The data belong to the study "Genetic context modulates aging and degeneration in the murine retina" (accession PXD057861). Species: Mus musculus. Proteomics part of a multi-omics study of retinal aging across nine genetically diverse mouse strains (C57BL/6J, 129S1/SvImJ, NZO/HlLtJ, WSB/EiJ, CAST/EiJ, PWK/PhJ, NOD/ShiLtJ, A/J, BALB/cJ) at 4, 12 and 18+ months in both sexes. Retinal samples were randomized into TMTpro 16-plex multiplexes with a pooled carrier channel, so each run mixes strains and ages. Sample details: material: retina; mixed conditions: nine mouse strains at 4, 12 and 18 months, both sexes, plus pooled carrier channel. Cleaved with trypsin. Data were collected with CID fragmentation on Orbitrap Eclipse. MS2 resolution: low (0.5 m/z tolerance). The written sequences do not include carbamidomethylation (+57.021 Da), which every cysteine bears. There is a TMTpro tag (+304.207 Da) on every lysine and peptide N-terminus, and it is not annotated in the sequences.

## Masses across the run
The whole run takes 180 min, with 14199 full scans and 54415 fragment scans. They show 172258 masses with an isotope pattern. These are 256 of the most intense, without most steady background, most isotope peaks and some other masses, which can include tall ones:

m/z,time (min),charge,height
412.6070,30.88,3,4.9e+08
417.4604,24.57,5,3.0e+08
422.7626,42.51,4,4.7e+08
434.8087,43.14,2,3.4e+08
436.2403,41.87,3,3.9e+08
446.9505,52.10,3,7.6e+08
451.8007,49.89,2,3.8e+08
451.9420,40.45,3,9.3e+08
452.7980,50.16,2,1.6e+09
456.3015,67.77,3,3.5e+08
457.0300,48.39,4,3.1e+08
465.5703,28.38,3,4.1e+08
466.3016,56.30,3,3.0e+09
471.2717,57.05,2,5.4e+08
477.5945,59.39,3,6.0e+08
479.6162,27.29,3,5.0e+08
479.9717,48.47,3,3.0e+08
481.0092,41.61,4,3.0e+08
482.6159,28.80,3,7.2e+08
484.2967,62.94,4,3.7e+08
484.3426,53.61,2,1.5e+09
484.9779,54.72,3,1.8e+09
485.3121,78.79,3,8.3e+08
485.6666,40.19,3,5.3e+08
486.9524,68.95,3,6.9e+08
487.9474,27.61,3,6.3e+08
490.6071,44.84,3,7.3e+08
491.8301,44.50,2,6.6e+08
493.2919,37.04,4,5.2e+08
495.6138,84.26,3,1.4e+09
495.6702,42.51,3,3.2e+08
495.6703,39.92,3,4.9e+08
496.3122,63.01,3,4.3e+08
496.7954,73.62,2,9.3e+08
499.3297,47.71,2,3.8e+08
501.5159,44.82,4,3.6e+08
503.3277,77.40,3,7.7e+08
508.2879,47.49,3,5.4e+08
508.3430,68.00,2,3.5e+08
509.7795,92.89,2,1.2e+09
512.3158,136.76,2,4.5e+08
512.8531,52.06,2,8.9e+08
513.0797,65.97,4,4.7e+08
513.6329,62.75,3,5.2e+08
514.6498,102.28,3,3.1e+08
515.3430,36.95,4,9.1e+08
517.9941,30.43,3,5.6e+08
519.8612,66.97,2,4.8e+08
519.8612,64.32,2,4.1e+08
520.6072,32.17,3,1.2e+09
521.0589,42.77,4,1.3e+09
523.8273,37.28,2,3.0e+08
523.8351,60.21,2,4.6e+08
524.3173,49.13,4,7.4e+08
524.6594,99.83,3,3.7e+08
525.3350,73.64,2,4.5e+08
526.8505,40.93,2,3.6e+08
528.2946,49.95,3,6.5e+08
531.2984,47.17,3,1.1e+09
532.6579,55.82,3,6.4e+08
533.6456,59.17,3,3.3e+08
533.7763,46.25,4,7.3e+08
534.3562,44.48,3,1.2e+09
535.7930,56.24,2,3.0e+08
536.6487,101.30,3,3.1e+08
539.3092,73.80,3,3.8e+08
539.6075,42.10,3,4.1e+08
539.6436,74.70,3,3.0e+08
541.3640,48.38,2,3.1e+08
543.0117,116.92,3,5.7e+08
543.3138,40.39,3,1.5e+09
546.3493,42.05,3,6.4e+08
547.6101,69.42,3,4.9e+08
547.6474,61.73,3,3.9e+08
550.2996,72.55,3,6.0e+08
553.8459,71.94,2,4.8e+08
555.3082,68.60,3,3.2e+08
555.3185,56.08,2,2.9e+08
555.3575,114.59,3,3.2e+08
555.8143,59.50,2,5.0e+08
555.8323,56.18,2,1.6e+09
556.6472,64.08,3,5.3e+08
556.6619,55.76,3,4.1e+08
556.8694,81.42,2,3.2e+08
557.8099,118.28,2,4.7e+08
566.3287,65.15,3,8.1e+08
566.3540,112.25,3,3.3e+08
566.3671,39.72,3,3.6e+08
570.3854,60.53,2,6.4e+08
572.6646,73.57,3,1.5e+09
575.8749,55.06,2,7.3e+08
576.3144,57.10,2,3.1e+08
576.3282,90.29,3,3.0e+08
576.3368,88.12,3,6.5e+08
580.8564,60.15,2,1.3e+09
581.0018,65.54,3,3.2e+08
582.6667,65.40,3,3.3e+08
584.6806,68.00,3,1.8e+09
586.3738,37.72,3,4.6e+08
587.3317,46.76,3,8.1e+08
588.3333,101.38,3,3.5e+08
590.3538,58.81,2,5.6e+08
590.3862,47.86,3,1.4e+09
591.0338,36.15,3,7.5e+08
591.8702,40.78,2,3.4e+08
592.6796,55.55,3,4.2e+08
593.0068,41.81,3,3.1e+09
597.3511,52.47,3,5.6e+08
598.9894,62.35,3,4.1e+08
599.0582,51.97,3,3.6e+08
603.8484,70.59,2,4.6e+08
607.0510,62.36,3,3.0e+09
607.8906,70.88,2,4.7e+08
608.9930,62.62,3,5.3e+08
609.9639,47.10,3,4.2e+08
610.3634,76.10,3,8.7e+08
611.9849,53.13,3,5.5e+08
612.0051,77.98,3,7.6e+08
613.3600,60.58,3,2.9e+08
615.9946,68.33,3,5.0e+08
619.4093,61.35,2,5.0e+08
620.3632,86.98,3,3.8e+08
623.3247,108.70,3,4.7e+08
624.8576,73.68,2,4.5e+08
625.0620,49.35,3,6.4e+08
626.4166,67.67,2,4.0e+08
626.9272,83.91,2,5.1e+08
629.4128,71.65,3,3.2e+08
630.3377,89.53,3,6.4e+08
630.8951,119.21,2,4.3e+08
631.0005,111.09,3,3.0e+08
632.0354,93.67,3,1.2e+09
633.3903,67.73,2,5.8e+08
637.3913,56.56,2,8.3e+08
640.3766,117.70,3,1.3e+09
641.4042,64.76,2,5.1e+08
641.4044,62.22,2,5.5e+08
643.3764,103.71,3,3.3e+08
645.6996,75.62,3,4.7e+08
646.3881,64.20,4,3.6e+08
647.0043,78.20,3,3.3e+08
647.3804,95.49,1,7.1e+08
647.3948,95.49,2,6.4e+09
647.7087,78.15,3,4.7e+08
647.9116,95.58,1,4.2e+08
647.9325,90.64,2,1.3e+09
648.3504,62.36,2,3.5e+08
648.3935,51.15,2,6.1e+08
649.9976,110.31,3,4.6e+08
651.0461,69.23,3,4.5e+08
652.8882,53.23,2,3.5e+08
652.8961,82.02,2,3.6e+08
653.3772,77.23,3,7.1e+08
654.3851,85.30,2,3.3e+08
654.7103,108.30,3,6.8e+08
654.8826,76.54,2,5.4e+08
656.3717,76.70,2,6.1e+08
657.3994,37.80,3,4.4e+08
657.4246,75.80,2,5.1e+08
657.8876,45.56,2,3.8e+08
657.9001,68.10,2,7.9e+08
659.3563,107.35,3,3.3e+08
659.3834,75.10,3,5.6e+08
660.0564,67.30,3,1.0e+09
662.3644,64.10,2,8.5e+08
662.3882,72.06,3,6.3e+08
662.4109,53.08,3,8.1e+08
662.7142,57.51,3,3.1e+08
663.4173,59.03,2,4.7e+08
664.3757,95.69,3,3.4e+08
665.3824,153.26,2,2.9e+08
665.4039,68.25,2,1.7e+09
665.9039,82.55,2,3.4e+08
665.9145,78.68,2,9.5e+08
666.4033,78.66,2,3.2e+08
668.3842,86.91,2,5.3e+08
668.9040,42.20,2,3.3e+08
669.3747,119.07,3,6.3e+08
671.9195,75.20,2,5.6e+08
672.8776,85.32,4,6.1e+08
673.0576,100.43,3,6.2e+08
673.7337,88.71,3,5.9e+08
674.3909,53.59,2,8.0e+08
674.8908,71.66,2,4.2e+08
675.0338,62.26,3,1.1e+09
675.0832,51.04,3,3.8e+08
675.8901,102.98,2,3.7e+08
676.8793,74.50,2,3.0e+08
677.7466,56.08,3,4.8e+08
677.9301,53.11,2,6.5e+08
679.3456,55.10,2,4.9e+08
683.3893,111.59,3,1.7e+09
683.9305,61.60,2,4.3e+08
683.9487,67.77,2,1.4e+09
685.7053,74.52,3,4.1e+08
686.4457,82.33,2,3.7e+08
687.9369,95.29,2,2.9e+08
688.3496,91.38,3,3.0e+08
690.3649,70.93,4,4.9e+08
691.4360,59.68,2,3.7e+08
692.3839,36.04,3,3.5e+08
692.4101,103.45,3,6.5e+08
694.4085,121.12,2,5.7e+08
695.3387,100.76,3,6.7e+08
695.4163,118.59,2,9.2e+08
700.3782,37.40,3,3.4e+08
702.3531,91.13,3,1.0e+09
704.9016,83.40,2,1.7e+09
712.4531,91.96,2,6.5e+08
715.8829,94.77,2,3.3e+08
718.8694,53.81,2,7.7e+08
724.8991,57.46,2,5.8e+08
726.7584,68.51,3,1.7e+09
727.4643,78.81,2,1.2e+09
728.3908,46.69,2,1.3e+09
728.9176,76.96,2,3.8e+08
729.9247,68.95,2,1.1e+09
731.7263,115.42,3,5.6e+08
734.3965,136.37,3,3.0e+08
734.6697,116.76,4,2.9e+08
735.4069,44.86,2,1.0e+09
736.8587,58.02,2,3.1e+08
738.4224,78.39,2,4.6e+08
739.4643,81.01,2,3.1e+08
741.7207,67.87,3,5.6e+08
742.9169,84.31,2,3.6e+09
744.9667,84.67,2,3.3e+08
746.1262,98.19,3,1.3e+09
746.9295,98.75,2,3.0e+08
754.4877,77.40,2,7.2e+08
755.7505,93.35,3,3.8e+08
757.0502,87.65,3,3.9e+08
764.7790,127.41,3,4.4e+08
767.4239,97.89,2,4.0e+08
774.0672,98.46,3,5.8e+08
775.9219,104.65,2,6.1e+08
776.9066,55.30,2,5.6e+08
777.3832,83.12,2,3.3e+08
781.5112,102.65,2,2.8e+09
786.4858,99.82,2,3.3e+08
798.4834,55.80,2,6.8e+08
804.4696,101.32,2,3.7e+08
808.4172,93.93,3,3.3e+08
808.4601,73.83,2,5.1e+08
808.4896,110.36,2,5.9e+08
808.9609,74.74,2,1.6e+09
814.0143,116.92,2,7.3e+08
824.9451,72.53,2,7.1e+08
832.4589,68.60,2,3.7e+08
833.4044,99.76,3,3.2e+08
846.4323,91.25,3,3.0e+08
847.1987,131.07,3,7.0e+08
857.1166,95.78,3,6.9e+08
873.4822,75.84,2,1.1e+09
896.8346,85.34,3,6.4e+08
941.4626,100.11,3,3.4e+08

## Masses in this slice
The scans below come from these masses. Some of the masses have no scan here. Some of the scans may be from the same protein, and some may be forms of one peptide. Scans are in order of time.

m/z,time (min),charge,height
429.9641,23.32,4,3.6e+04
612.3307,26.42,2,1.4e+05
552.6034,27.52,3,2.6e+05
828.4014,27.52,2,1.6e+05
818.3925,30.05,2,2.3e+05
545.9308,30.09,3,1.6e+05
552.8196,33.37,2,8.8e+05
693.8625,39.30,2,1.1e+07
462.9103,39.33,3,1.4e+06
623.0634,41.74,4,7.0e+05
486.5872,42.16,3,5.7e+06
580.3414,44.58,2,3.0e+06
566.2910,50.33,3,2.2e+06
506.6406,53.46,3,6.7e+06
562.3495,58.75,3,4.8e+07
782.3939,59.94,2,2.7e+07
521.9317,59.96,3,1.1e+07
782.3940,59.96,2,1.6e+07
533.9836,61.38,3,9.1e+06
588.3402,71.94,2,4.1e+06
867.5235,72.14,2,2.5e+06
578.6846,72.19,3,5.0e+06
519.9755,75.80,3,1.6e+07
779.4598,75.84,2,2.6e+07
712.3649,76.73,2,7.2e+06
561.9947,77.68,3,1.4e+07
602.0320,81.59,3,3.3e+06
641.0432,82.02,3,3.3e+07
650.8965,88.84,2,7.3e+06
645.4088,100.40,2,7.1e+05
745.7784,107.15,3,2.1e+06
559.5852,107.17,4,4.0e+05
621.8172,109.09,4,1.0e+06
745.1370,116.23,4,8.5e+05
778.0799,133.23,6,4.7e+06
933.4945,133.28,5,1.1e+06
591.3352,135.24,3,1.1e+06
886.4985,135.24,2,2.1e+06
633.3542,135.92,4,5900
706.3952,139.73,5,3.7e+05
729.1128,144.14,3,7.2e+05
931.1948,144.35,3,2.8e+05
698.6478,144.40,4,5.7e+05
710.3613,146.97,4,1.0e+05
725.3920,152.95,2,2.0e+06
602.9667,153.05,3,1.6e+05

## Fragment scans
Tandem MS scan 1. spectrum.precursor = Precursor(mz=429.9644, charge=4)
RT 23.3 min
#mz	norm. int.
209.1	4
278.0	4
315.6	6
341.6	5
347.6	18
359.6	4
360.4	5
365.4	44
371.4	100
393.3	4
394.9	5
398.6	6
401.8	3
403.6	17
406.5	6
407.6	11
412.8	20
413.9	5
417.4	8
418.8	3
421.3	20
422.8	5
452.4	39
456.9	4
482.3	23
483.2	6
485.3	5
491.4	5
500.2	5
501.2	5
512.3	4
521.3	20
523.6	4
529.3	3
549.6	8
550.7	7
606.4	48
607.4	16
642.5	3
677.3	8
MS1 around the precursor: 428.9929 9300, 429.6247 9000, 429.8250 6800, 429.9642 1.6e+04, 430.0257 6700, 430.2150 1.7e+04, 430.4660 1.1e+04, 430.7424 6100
Peaks accounted for: y4 = 482.3, y8 2+ = 452.4, y9 3+ = 347.6, y10 3+ = 371.4, y12 2+ = 642.5, b3 = 606.4, b4 = 677.3, b5 2+ = 407.6, b7 2+ = 500.2, b9 3+ = 412.8, y4 isotope = 483.2, b3 isotope = 607.4
ID: EGDAHGQVHSYGR
Match confidence: very strong

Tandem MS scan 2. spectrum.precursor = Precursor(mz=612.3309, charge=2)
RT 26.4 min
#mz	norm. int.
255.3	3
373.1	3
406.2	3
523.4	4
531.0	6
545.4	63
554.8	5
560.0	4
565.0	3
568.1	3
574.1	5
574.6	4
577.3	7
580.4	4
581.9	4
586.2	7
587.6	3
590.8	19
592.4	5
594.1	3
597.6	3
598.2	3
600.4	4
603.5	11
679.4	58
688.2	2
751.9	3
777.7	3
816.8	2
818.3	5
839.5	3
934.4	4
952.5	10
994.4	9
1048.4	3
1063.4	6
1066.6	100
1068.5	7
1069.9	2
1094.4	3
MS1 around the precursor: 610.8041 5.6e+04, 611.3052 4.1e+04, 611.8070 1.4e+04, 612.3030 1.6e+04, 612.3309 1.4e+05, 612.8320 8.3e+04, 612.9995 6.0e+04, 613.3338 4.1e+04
Peaks accounted for: no ion series assigned
ID: no peptide assigned

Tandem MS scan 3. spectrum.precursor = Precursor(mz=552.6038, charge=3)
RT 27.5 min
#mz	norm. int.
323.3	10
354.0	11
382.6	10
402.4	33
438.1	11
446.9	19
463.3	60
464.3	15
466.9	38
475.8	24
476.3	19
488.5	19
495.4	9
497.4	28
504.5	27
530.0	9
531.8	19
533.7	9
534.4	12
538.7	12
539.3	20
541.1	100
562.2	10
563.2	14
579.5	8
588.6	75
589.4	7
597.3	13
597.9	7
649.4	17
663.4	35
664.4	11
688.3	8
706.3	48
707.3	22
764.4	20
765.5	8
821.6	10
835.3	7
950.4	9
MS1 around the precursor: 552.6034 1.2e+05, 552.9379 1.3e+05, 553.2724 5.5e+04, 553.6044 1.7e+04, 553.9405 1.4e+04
Peaks accounted for: y3 = 463.3, y5 = 649.4, y6 = 706.3, y6 2+ = 354.0, y7 = 835.3, y8 2+ = 446.9, y9 2+ = 497.4, b2 = 534.4, b3 = 663.4, b4 = 764.4, b5 = 821.6, b6 = 950.4, b6 2+ = 475.8, b7 2+ = 504.5, b9 2+ = 597.3, y6-H2O = 688.3, b6-H2O 2+ = 466.9, b7-H2O 2+ = 495.4, b9-H2O 2+ = 588.6, y4 or y10 2+ = 562.2, y3 isotope = 464.3, b3 isotope = 664.4, y6 isotope = 707.3, b4 isotope = 765.5
ID: QTETGEGSVCQR
Match confidence: very strong

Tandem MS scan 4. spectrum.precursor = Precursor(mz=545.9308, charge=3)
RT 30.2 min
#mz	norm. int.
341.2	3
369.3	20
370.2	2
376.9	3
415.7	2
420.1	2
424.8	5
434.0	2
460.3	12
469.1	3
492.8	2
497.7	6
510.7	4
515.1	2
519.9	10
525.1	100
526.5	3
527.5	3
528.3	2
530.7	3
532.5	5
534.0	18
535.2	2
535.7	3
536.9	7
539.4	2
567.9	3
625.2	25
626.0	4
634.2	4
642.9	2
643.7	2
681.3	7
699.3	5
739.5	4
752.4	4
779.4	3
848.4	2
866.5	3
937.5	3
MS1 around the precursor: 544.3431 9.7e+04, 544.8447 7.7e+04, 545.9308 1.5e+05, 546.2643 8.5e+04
Peaks accounted for: y3 = 369.3, y7 = 699.3, b4 = 779.4, b5 = 866.5, b6 = 937.5, b6-H2O 2+ = 460.3, b10-H2O 2+ or y6-NH3 = 625.2, y3 isotope = 370.2
ID: EEDTSAGTGDPPR
Match confidence: very strong

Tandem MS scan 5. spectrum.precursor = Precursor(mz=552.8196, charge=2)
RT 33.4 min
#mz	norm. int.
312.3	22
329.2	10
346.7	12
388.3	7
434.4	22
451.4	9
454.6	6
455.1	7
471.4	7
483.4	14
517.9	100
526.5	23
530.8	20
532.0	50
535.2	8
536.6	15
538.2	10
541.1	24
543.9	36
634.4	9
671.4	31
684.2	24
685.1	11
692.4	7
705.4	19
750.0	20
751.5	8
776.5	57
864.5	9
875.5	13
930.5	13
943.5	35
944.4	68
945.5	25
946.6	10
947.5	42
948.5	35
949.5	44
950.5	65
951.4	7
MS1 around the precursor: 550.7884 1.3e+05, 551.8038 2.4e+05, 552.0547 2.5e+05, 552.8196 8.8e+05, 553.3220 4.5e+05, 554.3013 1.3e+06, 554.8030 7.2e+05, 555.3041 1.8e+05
Peaks accounted for: y3 = 329.2, y5 = 471.4, y7 = 671.4, b1 = 434.4, b2 = 535.2, b3 = 634.4, b4 = 705.4, b5 = 776.5, b7 = 930.5, y3-NH3 = 312.3, p-H2O 2+ = 543.9
ID: ETVAAPGR
Match confidence: very strong

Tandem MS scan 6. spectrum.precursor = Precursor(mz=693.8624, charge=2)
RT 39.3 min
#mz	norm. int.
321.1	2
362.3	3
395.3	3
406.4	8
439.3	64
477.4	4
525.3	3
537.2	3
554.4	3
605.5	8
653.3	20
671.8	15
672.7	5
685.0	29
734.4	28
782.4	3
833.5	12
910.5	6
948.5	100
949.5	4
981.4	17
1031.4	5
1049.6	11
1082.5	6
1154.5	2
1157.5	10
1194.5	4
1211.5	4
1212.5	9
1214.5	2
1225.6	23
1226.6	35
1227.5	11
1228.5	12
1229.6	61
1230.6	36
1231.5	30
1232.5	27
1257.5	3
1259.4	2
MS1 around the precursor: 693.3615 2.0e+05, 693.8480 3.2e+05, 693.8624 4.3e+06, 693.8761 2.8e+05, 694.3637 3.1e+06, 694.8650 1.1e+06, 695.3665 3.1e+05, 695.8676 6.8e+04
Peaks accounted for: y3 = 439.3, y4 = 554.4, y5 = 653.3, y6 = 782.4, y7 = 910.5, y8 = 981.4, b1 = 406.4, b2 = 477.4, b3 = 605.5, b4 = 734.4, b5 = 833.5, b6 = 948.5, b7 = 1049.6, y2-NH3 = 321.1, y4-NH3 = 537.2, b7-H2O = 1031.4, b8-H2O = 1194.5, p-H2O 2+ = 685.0, b6 isotope = 949.5
ID: TAQEVDTYR
Match confidence: very strong

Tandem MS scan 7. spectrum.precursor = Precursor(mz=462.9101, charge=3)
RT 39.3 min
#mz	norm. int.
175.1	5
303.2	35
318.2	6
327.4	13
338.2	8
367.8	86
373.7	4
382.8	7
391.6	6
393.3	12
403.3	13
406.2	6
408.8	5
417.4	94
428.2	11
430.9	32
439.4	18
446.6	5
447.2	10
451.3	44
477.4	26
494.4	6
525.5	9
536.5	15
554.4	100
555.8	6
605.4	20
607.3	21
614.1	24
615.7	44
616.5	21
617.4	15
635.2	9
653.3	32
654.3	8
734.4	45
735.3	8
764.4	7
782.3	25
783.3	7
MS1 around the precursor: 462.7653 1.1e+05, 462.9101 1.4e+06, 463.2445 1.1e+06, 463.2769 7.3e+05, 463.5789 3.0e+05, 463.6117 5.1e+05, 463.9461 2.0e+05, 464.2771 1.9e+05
Same neutral mass as scan 6, at another charge and at about the same time. Recurring here: scan 6's b1, b2, b3, b4, y3, y4, y5 and y6.
Peaks accounted for: y1 = 175.1, y2 = 338.2, y3 = 439.4, y4 = 554.4, y5 = 653.3, y5 2+ = 327.4, y6 = 782.3, y6 2+ = 391.6, b1 = 406.2, b2 = 477.4, b3 = 605.4, b4 = 734.4, b4 2+ = 367.8, b5 2+ = 417.4, b7 2+ = 525.5, b8 2+ = 607.3, y5-H2O 2+ = 318.2, y6-H2O = 764.4, y6-H2O 2+ = 382.8, y5 isotope = 654.3, b4 isotope = 735.3, y6 isotope = 783.3
ID: TAQEVDTYR
Match confidence: very strong

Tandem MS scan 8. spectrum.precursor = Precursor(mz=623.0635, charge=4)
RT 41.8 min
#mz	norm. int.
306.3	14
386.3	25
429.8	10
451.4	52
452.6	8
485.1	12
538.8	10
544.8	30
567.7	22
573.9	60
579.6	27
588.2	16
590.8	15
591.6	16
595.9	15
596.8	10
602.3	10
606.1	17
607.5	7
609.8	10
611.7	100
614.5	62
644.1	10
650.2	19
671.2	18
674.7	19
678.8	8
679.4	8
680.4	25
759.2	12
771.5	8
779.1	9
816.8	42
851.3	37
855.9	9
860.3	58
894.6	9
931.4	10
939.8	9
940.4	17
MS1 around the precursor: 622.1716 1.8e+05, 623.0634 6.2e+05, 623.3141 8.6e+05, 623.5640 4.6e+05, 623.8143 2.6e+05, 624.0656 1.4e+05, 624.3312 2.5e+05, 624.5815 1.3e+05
Peaks accounted for: y1 = 451.4, y2 2+ = 306.3, y3 = 771.5, y3 2+ = 386.3, y4 2+ = 429.8, b6 2+ = 485.1, b9 2+ = 679.4, b10 2+ = 759.2, b11 2+ = 816.8, b11 3+ = 544.8, b12 2+ = 860.3, b12 3+ = 573.9, b13 2+ = 939.8, b14 3+ = 680.4, b8-H2O 2+ = 606.1, a3 = 614.5, y1 isotope = 452.6
ID: VHTGLRPYQCDSCCK
Match confidence: very strong

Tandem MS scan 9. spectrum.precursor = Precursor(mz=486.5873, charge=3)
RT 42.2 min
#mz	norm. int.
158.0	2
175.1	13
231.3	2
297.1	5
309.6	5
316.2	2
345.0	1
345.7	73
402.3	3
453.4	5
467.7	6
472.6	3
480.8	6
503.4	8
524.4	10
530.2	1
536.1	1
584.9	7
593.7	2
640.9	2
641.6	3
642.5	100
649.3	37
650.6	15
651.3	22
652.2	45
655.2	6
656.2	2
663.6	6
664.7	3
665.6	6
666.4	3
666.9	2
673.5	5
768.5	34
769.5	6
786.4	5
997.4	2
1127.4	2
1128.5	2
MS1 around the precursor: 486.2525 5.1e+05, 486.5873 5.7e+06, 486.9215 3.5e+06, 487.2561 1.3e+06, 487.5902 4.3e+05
Peaks accounted for: y1 = 175.1, y3 = 453.4, y4 = 524.4, y5 = 655.2, y6 = 768.5, b4 2+ = 345.7, b5 2+ = 402.3, b6 2+ = 467.7, b7 2+ = 503.4, b8 2+ = 584.9, b9 2+ = 642.5, b4-NH3 = 673.5, p-H2O 3+ = 480.8, y5 isotope = 656.2, y6 isotope = 769.5
ID: RGGDLMAYDR
Match confidence: very strong

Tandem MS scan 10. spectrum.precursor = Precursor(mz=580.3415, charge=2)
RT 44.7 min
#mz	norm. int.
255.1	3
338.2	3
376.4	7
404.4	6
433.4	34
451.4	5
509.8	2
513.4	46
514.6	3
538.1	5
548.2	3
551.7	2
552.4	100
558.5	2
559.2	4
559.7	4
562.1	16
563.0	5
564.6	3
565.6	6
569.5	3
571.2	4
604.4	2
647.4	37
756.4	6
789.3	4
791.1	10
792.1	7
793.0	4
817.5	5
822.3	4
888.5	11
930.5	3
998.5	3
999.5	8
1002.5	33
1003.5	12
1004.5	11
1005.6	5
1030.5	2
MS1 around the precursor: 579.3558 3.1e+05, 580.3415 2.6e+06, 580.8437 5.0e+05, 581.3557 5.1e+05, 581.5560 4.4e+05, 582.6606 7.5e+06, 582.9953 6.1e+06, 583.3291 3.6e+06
Peaks accounted for: y5 = 513.4, y7 = 756.4, b1 = 404.4, b3 = 647.4, b5 = 817.5, b6 = 888.5, a1 = 376.4, y5 isotope = 514.6
ID: VQDGIAPR
Match confidence: strong

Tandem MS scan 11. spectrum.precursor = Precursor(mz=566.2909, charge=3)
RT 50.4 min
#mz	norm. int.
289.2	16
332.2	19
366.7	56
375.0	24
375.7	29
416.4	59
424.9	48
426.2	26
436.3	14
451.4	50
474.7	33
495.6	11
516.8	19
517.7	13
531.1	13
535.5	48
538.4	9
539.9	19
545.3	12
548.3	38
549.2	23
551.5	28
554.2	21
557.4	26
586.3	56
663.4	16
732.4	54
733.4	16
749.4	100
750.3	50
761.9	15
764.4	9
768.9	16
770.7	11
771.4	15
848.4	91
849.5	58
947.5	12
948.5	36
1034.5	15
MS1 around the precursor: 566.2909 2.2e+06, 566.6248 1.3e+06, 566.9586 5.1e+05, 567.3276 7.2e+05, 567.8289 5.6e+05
Peaks accounted for: y3 = 289.2, y4 = 426.2, y5 = 586.3, y6 = 749.4, y7 = 848.4, y7 2+ = 424.9, y8 = 947.5, y9 = 1034.5, b1 = 436.3, b2 = 535.5, b3 = 663.4, b6 = 948.5, b11 2+ = 761.9, b4-H2O = 732.4, b6 2+ or y8 2+ = 474.7, y6 isotope = 750.3
ID: MVQSVVYCHGGR
Match confidence: very strong

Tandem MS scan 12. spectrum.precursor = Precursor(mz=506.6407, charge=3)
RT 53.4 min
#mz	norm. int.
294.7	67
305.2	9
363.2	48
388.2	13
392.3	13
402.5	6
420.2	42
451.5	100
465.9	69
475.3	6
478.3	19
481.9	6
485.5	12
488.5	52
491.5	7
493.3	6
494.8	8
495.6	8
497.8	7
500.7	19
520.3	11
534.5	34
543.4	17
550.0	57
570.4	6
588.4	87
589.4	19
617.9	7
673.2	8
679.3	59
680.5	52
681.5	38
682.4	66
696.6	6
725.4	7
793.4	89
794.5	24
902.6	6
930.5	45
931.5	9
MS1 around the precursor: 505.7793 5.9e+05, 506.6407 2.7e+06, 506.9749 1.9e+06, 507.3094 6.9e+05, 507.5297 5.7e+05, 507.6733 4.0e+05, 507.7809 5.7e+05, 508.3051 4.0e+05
Peaks accounted for: y1 = 451.5, y2 = 588.4, y2 2+ = 294.7, y3 = 725.4, y3 2+ = 363.2, y5 2+ = 493.3, y6 2+ = 550.0, b1 = 420.2, b4 = 793.4, b5 = 930.5, b5 2+ = 465.9, b6 2+ = 534.5, y2-H2O = 570.4, b4-H2O 2+ = 388.2, a1 = 392.3, p-H2O 3+ = 500.7, y2 isotope = 589.4, b4 isotope = 794.5, b5 isotope = 931.5
ID: DLFLHHK
Match confidence: very strong

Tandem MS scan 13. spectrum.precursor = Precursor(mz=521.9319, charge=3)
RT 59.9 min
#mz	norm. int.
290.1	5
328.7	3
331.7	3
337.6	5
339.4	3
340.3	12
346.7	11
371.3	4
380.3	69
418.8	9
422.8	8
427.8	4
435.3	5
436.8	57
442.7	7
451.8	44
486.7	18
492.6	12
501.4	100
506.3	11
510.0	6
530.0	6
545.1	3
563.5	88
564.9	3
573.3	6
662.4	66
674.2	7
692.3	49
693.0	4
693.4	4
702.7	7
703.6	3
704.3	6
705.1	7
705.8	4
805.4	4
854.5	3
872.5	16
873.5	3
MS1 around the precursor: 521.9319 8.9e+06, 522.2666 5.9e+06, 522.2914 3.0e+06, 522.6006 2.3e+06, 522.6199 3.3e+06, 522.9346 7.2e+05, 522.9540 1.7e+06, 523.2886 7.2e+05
Peaks accounted for: y2 = 290.1, y4 = 506.3, y5 = 563.5, y6 = 692.3, y6 2+ = 346.7, y7 = 805.4, y8 2+ = 451.8, b3 = 662.4, b4 2+ = 380.3, b5 = 872.5, b5 2+ = 436.8, b6 2+ = 501.4, b7 2+ = 530.0, b8 2+ = 573.3, b5-H2O = 854.5, b5-H2O 2+ = 427.8, b5 isotope = 873.5
ID: IDEPLEGSEDR
Match confidence: very strong

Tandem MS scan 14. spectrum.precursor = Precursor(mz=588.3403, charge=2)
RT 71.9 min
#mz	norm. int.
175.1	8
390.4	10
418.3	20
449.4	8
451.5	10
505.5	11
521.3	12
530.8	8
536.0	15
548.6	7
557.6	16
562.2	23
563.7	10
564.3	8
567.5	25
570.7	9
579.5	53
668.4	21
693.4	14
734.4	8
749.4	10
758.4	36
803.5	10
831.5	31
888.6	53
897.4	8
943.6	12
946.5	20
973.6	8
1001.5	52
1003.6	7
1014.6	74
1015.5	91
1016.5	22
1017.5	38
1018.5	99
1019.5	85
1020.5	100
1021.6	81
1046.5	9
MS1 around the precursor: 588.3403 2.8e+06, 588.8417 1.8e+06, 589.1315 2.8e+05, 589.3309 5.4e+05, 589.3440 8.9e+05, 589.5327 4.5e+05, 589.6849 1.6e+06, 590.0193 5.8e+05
Peaks accounted for: y1 = 175.1, y6 = 758.4, b1 = 418.3, b2 = 505.5, b3 = 668.4, b4 = 831.5, b5 = 888.6, b6 = 1001.5, a1 = 390.4, a6 = 973.6, p-H2O 2+ = 579.5
ID: LSYYGLR
Match confidence: very strong

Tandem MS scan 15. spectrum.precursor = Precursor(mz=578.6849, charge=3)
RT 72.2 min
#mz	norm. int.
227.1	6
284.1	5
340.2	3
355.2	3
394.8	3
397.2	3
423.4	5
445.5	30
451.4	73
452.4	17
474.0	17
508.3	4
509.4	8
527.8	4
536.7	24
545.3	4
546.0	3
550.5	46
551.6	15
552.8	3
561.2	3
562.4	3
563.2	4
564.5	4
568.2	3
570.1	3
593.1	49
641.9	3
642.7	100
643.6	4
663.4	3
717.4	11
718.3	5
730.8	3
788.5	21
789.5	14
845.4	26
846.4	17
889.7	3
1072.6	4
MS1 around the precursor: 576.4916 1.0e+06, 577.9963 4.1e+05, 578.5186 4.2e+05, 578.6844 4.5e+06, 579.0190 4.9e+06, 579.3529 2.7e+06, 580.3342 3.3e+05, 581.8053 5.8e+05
Peaks accounted for: y1 = 451.4, y2 = 550.5, y3 = 663.4, y5 = 889.7, y5 2+ = 445.5, y6 2+ = 474.0, y7 2+ = 509.4, b4 = 717.4, b5 = 788.5, b5 2+ = 394.8, b6 = 845.4, b6 2+ = 423.4, b8 2+ = 536.7, b9 2+ = 593.1, b10 2+ = 642.7, y1 isotope = 452.4, y2 isotope = 551.6, b4 isotope = 718.3, b6 isotope = 846.4
ID: NQGLAGPELVK
Match confidence: very strong

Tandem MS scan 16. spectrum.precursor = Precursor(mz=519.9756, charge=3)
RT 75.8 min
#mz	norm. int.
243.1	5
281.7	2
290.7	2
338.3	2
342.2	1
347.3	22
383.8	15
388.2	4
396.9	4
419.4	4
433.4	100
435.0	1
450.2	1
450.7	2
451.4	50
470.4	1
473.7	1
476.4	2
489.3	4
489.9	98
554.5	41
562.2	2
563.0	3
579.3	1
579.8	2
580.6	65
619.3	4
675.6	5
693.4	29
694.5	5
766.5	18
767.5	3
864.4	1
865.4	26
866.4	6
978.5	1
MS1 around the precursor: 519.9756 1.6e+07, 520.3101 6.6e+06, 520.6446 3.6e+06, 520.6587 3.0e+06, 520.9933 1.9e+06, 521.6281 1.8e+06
Peaks accounted for: y1 = 451.4, y2 = 580.6, y2 2+ = 290.7, y3 = 693.4, y3 2+ = 347.3, y4 2+ = 396.9, b3 = 619.3, b4 = 766.5, b4 2+ = 383.8, b5 = 865.4, b5 2+ = 433.4, b6 = 978.5, b6 2+ = 489.9, b7 2+ = 554.5, y3-H2O = 675.6, y3 isotope = 694.5, b4 isotope = 767.5, b5 isotope = 866.4
ID: GEQFVLEK
Match confidence: very strong

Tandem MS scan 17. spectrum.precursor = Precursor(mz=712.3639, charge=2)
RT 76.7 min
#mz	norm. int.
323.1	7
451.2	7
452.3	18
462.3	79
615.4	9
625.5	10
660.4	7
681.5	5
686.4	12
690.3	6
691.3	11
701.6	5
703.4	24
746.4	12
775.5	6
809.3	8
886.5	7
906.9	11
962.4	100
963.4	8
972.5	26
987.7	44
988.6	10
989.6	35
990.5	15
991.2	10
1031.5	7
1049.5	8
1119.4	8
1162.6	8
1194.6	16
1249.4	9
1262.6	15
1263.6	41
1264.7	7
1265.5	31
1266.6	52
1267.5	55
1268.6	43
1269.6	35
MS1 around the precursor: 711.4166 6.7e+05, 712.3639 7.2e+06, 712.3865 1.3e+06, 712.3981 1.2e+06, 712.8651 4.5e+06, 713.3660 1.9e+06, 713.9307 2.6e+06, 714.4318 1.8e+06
Peaks accounted for: y4 = 462.3, y7 = 809.3, y8 = 972.5, b1 = 452.3, b2 = 615.4, b3 = 746.4, b5 = 962.4, b6 = 1049.5, b7 = 1162.6, y6-H2O = 660.4, b6-H2O = 1031.5, p-H2O 2+ = 703.4, b5 isotope = 963.4
ID: FYMTDSISR
Match confidence: very strong

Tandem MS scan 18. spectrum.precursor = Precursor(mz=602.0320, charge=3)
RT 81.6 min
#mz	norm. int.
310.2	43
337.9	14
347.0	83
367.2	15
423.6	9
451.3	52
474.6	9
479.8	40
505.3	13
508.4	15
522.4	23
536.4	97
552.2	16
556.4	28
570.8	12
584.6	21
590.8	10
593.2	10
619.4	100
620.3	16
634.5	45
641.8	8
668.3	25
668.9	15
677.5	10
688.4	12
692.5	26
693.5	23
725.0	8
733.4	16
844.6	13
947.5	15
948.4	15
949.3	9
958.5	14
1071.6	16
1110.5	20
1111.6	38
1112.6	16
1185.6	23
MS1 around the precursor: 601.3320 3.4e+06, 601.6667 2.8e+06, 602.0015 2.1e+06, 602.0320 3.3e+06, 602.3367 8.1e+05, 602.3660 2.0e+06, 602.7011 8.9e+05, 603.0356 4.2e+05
Peaks accounted for: y1 = 451.3, y2 = 522.4, y3 = 619.4, y3 2+ = 310.2, y4 = 733.4, y4 2+ = 367.2, b2 = 505.3, b3 = 634.5, b5 = 844.6, b6 = 958.5, b6 2+ = 479.8, b7 = 1071.6, b7 2+ = 536.4, b8 = 1185.6, b10 2+ = 677.5, y3 isotope = 620.3
ID: VTEPLNLNPAK
Match confidence: very strong

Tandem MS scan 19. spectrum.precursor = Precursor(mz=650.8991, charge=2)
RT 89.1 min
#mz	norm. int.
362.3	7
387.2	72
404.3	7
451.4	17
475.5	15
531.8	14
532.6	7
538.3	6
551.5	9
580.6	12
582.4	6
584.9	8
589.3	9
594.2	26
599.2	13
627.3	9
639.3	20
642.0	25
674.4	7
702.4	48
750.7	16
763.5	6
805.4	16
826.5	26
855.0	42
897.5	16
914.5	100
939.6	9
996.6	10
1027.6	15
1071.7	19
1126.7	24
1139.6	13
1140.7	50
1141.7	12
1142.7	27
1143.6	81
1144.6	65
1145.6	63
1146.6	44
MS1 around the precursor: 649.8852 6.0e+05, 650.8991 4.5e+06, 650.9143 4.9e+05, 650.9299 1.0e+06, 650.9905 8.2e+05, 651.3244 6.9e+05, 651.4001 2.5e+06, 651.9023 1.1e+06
Peaks accounted for: y3 = 387.2, y5 = 599.2, y8 = 826.5, y9 = 939.6, b1 = 362.3, b2 = 475.5, b4 = 589.3, b5 = 702.4, b7 = 914.5, b8 = 1027.6, b9 = 1126.7, y5-NH3 = 582.4, a5 = 674.4, p-H2O 2+ = 642.0
ID: GLGGLPDIVR
Match confidence: very strong

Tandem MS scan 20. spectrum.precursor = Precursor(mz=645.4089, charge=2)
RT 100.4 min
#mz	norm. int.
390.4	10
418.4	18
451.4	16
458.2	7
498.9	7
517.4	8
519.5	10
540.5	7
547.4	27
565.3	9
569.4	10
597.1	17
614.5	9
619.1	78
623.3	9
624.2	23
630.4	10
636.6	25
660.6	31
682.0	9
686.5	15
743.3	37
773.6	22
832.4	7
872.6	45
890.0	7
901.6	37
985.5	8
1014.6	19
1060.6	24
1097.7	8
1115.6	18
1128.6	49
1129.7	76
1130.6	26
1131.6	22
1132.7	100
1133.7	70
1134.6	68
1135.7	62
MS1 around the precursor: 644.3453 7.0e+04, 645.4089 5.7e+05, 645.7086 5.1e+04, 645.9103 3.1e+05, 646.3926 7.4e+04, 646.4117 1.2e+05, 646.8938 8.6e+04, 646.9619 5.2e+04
Peaks accounted for: y4 = 517.4, y5 = 630.4, y7 = 872.6, b1 = 418.4, b2 = 547.4, b3 = 660.6, b4 = 773.6, b5 = 901.6, b6 = 1014.6, b7-H2O = 1097.7, a1 = 390.4, a2 = 519.5, p-H2O 2+ = 636.6
ID: LEILQLTR
Match confidence: very strong

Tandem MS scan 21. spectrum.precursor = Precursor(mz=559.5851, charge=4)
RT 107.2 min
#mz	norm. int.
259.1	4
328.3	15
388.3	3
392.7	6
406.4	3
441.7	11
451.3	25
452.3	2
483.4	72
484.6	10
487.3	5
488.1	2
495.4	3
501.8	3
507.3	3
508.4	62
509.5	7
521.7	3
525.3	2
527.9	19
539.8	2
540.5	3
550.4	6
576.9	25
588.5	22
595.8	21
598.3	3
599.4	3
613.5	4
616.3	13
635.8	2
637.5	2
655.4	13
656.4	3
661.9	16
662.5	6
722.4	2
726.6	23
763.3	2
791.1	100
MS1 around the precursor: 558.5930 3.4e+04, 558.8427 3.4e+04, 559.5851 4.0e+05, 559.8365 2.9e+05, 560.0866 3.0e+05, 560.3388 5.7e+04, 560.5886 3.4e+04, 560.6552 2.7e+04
Peaks accounted for: y1 = 451.3, y2 = 508.4, y3 = 655.4, y3 2+ = 328.3, b3 2+ = 483.4, b5 2+ = 588.5, b6 2+ = 661.9, b7 2+ = 726.6, b8 2+ = 791.1, y1 isotope = 452.3, y2 isotope = 509.5, y3 isotope = 656.4
ID: DLKPLFEEFGK
Match confidence: very strong

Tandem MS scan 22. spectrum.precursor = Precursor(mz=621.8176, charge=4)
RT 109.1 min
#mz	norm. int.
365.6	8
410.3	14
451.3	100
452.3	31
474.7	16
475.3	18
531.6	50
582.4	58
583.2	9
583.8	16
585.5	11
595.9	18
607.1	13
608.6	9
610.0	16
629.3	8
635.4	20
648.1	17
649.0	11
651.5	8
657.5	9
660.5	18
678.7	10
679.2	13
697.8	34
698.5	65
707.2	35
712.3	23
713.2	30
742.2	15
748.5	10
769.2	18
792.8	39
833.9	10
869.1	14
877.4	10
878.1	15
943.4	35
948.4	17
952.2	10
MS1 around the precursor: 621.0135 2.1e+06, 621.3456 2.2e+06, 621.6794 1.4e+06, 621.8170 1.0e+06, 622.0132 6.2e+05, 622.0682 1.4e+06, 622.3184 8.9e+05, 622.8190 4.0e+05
Peaks accounted for: y1 = 451.3, y2 = 582.4, y3 = 713.2, y8 2+ = 648.1, y9 2+ = 712.3, y10 2+ = 769.2, y12 2+ = 869.1, b4 = 748.5, b6 = 948.4, b8 2+ = 595.9, b9 2+ = 660.5, b10 2+ = 742.2, b11 2+ = 792.8, b14 2+ = 952.2, b9-H2O 2+ = 651.5, y1 isotope = 452.3, y2 isotope = 583.2
ID: NISEAELEEYTSTMMK
Match confidence: very strong

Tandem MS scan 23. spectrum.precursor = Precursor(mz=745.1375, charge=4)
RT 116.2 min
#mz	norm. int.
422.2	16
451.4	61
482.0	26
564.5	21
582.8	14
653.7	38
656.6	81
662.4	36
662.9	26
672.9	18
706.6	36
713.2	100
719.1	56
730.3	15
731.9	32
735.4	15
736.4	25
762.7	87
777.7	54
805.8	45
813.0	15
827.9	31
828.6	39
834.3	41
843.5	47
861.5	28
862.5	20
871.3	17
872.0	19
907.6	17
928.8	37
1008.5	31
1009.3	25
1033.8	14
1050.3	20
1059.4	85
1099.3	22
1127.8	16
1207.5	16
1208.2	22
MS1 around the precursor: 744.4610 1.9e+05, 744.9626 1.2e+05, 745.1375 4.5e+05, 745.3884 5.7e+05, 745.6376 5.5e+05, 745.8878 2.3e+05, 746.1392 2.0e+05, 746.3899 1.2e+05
Peaks accounted for: y1 = 451.4, y2 = 564.5, y7 2+ = 582.8, y8 2+ = 656.6, y10 2+ = 762.7, y11 2+ = 827.9, y12 2+ = 871.3, y13 2+ = 928.8, y14 2+ = 1008.5, y14 3+ = 672.9, y15 2+ = 1059.4, y15 3+ = 706.6, b5 = 861.5, b6 2+ = 482.0, b11 2+ = 777.7, b12 2+ = 834.3, b13 2+ = 907.6, b15 2+ = 1033.8, b16 2+ = 1099.3, b17 2+ = 1127.8, b18 2+ = 1207.5, b4-H2O = 730.3, b5-H2O = 843.5, b10-H2O 2+ = 719.1, b5 isotope = 862.5
ID: LQTTLTCNSMVLFDHMGCLK
Match confidence: very strong

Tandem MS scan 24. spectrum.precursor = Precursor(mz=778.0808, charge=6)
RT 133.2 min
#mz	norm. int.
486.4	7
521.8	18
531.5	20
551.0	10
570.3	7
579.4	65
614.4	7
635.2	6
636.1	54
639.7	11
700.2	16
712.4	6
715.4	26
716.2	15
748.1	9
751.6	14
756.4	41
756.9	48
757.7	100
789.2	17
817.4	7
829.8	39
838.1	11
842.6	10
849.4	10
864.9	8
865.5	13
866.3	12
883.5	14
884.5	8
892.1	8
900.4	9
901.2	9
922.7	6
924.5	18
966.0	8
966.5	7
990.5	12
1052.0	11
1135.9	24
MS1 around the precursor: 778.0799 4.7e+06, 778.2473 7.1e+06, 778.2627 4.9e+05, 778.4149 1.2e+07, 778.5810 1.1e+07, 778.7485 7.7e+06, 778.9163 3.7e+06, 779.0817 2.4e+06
Peaks accounted for: y2 = 614.4, y3 = 751.6, y10 2+ = 829.8, y12 2+ = 922.7, y13 2+ = 966.0, y16 2+ = 1135.9, y18 3+ = 838.1, y21 3+ = 924.5, y23 3+ = 990.5, y25 3+ = 1052.0, b2 = 531.5, b5 = 842.6, b6 2+ = 486.4, b10 2+ = 700.2
ID: IIPTLEEGLQLPSPTATSQLPLESDAVECLNYQHYK
Match confidence: strong

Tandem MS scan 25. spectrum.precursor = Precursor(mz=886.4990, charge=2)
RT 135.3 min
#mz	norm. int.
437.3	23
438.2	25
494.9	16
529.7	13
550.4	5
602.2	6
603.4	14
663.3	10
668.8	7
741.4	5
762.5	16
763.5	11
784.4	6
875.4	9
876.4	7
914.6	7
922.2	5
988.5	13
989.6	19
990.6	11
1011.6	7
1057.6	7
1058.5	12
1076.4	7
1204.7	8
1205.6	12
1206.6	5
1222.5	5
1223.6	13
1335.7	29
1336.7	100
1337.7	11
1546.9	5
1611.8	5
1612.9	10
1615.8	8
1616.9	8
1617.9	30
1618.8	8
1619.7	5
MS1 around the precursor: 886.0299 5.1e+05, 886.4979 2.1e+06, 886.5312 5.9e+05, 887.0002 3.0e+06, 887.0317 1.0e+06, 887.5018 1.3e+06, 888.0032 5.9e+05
Peaks accounted for: y4 = 437.3, y5 = 550.4, y7 = 784.4, b3 = 663.3, b4 = 762.5, b5 = 875.4, b6 = 988.5, b8 = 1222.5, b9 = 1335.7, b7-H2O = 1057.6, b7-NH3 = 1058.5, b8-H2O = 1204.7, b8-NH3 = 1205.6, b5 isotope = 876.4
ID: QDDVLISFLPLAH
Match confidence: very strong

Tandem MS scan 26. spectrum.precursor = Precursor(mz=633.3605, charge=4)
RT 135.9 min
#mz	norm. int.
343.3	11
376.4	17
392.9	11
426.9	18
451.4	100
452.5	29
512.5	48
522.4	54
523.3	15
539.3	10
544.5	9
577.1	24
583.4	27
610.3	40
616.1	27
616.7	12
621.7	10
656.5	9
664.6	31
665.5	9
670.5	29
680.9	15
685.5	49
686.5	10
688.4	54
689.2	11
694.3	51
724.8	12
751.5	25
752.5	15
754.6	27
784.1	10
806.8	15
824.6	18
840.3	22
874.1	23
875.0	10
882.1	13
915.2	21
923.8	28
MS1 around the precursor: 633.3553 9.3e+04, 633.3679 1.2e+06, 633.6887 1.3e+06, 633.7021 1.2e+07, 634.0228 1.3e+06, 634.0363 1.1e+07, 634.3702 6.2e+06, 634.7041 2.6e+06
Peaks accounted for: y1 = 451.4, y2 = 522.4, y3 = 685.5, y3 2+ = 343.3, y4 2+ = 392.9, y11 2+ = 754.6, y13 2+ = 840.3, b3 = 751.5, b12 2+ = 824.6, b13 2+ = 874.1, b14 2+ = 923.8, a2 = 610.3, y1 isotope = 452.5, y2 isotope = 523.3, y3 isotope = 686.5, b3 isotope = 752.5
ID: FWITNGPDADILVVYAK
Match confidence: very strong

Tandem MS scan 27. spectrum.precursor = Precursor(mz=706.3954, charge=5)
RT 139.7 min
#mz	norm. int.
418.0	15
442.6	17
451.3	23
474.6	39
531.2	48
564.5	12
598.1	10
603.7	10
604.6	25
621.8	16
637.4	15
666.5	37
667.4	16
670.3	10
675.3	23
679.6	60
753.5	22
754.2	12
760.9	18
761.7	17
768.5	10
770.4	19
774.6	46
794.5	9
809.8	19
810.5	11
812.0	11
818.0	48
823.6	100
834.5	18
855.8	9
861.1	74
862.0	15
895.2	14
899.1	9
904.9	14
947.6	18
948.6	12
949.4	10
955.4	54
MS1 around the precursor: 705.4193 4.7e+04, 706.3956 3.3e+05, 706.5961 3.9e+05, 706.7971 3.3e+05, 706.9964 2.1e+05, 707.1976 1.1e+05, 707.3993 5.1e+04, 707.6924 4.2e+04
Peaks accounted for: y1 = 451.3, y4 2+ = 564.5, y6 2+ = 679.6, y8 2+ = 818.0, y11 2+ = 955.4, y12 3+ = 675.3, y15 3+ = 774.6, y16 3+ = 823.6, y18 3+ = 899.1, b3 = 666.5, b5 = 834.5, b11 2+ = 753.5, b14-H2O 2+ = 895.2, b6 or b15 2+ = 947.6, b3 isotope = 667.4
ID: VYVPALIFGQLLTSSNYDDDEKK
Match confidence: very strong

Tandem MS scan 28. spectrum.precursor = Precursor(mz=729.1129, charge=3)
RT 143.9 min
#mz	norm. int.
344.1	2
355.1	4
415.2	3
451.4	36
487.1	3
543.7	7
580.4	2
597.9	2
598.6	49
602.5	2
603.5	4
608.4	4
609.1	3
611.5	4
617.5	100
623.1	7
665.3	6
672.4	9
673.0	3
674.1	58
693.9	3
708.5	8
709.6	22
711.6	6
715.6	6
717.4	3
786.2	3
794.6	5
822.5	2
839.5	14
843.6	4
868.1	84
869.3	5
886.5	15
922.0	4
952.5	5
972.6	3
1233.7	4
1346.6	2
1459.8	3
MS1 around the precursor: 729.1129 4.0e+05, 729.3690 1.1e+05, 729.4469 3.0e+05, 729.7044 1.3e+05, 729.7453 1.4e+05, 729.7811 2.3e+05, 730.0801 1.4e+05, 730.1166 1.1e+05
Peaks accounted for: y1 = 451.4, y2 = 598.6, y4 = 839.5, y5 = 952.5, b3 = 602.5, b4 = 715.6, b5 = 843.6, b6 = 972.6, b6 2+ = 487.1, b8 = 1233.7, b8 2+ = 617.5, b9 2+ = 674.1, b10 = 1459.8, b11 2+ = 794.6, b12 2+ = 868.1, y2-H2O = 580.4, y3-H2O = 708.5, y3-NH3 = 709.6, y4-NH3 = 822.5, b8-H2O 2+ = 608.4
ID: ILALQENFLLQFK
Match confidence: very strong

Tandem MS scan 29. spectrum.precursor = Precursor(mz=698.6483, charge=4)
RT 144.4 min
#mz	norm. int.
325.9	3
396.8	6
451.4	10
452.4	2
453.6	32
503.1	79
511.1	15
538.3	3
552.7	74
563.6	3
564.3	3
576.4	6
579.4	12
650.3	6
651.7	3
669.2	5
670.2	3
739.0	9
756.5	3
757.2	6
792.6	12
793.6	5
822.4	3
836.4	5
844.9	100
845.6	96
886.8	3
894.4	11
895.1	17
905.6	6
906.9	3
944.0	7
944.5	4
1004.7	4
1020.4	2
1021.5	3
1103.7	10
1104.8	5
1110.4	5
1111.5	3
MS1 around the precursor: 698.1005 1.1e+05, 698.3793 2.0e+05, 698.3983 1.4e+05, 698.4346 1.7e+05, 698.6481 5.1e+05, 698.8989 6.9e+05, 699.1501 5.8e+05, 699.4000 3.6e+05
Peaks accounted for: y1 = 451.4, y2 = 579.4, y3 = 650.3, y3 2+ = 325.9, y6 2+ = 511.1, y7 2+ = 576.4, y10 2+ = 739.0, y12 2+ = 844.9, y13 2+ = 894.4, y14 2+ = 944.0, b5 = 792.6, b6 2+ = 453.6, b7 = 1004.7, b7 2+ = 503.1, b8 = 1103.7, b8 2+ = 552.7, y1 isotope = 452.4, b5 isotope = 793.6, b8 isotope = 1104.8
ID: AFLVGIVVPDPEVMPSWAQK
Match confidence: very strong

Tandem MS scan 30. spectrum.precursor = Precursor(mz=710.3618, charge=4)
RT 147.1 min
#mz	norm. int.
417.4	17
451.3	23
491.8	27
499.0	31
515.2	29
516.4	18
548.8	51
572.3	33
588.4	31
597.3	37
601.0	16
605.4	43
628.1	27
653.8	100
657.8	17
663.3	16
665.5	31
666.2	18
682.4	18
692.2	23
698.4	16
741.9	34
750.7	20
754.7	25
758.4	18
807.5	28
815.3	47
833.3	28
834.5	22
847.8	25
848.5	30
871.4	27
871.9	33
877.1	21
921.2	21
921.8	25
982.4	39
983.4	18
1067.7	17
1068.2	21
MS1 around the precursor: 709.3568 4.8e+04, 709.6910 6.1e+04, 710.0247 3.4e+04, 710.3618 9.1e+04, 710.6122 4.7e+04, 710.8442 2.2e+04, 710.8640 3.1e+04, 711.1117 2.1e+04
Peaks accounted for: y8 = 982.4, y8 2+ = 491.8, y9 2+ = 548.8, y12 2+ = 754.7, y14 2+ = 847.8, y15 2+ = 921.8, y17 2+ = 1067.7, b5 = 833.3, b10 2+ = 758.4, b11 2+ = 815.3, b12 2+ = 871.9, y5-H2O = 666.2, b3 or y10 2+ = 605.4, y8 isotope = 983.4
ID: TQAVEYFGEWILNPSNYAFQR selected as M+1
Match confidence: strong

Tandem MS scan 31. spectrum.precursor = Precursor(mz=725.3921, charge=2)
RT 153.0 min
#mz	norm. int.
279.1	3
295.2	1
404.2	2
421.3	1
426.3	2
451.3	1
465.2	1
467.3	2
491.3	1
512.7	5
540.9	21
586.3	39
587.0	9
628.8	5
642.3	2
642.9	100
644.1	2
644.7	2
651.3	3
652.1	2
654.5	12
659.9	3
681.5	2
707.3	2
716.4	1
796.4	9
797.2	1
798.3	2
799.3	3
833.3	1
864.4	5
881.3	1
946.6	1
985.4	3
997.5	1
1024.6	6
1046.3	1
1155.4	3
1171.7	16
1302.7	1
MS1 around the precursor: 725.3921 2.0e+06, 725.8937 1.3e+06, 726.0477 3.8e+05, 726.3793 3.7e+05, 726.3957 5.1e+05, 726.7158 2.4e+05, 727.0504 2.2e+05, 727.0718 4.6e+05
Peaks accounted for: y2 = 279.1, y4 = 586.3, y6 = 796.4, b2 = 491.3, b3 = 654.5, b5 = 864.4, b6 = 1024.6, b7 = 1171.7, y6 isotope = 797.2
ID: VSYPLCFIF
Match confidence: very strong

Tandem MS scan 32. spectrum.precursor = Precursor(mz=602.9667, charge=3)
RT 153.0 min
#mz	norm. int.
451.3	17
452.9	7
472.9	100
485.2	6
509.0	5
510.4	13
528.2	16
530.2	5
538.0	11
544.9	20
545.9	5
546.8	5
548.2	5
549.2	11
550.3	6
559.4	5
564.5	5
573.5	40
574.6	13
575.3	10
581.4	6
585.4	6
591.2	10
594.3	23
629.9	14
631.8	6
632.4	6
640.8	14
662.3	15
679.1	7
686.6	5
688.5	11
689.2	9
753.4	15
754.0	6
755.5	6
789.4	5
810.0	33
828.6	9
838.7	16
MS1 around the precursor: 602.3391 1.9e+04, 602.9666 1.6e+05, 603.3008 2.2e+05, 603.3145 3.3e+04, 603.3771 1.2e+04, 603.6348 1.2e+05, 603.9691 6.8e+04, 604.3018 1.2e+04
Peaks accounted for: no ion series assigned
ID: no confident match

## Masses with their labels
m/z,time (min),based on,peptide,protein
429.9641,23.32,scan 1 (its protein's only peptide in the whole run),EGDAHGQVHSYGR,Pex1 (rests on one peptide)
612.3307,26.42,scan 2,unknown,-
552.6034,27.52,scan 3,QTETGEGSVCQR,Madd
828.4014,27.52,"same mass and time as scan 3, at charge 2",QTETGEGSVCQR,Madd
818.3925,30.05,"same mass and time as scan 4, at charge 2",EEDTSAGTGDPPR,Usp5
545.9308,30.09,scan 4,EEDTSAGTGDPPR,Usp5
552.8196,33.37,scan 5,ETVAAPGR,Map6
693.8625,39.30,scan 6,TAQEVDTYR,Ddx5
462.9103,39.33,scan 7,TAQEVDTYR,Ddx5
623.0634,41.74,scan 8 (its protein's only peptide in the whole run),VHTGLRPYQCDSCCK,Zbtb7a (rests on one peptide)
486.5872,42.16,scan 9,RGGDLMAYDR,Hnrnpk
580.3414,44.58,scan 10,VQDGIAPR,Usp5
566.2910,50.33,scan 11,MVQSVVYCHGGR,a variant or close relative of Acsl6
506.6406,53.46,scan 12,DLFLHHK,Scgn
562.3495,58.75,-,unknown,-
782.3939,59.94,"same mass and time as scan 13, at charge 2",IDEPLEGSEDR,Hnrnpk
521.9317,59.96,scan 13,IDEPLEGSEDR,Hnrnpk
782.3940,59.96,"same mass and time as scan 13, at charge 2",IDEPLEGSEDR,Hnrnpk
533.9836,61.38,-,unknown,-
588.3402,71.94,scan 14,LSYYGLR,Top2b
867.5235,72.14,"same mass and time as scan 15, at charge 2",NQGLAGPELVK,Map6
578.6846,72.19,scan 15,NQGLAGPELVK,Map6
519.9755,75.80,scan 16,GEQFVLEK,Crybb3
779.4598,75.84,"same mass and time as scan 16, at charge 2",GEQFVLEK,Crybb3
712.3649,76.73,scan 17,FYMTDSISR,Ndufs1
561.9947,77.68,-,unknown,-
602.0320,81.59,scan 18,VTEPLNLNPAK,Cmas
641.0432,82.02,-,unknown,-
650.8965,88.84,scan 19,GLGGLPDIVR,Usp5
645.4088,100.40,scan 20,LEILQLTR,Uncharacterized protein (Q3UM69)
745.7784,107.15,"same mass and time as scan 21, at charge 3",DLKPLFEEFGK,Celf4
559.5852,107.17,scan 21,DLKPLFEEFGK,Celf4
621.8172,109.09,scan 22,NISEAELEEYTSTMMK,Scgn
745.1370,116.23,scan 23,LQTTLTCNSMVLFDHMGCLK,Top2b
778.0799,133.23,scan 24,IIPTLEEGLQLPSPTATSQLPLESDAVECLNYQHYK,Hnrnpk
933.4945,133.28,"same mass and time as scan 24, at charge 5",IIPTLEEGLQLPSPTATSQLPLESDAVECLNYQHYK,Hnrnpk
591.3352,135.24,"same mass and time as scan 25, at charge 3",QDDVLISFLPLAH,Acsl6
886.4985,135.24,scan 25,QDDVLISFLPLAH,Acsl6
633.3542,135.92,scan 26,FWITNGPDADILVVYAK,Ivd
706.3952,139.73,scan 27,VYVPALIFGQLLTSSNYDDDEKK,Top2b
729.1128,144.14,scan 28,ILALQENFLLQFK,Scgn
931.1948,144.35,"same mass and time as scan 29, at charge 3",AFLVGIVVPDPEVMPSWAQK,Acsl6
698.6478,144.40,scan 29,AFLVGIVVPDPEVMPSWAQK,Acsl6
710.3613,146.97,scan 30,TQAVEYFGEWILNPSNYAFQR selected as M+1,Madd
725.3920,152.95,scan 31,VSYPLCFIF,Gmfb (or a close relative)
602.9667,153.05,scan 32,unknown,-

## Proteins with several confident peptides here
- Scans 3 and 30: 2 peptides of MAP kinase-activating death domain protein (Madd, Q80U28). These scans cover residues 544-564 and 754-765 of its 1577 residues.
- Scans 4, 10 and 19: 3 peptides of Ubiquitin carboxyl-terminal hydrolase 5 (Usp5, P56399). These scans cover residues 81-93, 135-144 and 408-415 of its 858 residues.
- Scans 5 and 15: 2 peptides of Microtubule-associated protein 6 (Map6, Q7TSJ2). These scans cover residues 90-97 and 762-772 of its 906 residues.
- Scans 9, 13 and 24: 3 peptides of Heterogeneous nuclear ribonucleoprotein K (Hnrnpk, P61979). These scans cover residues 104-139, 316-325 and 423-433 of its 463 residues.
- Scans 11, 25 and 29: 3 peptides of Long-chain-fatty-acid--CoA ligase 6 (Acsl6, Q91WC3) or of its close relatives.
- Scans 12, 22 and 28: 3 peptides of Secretagogin (Scgn, Q91WD9). These scans cover residues 136-142, 144-159 and 177-189 of its 276 residues.
- Scans 14, 23 and 27: 3 peptides of DNA topoisomerase 2-beta (Top2b, Q64511). These scans cover residues 144-166, 1000-1019 and 1036-1042 of its 1612 residues.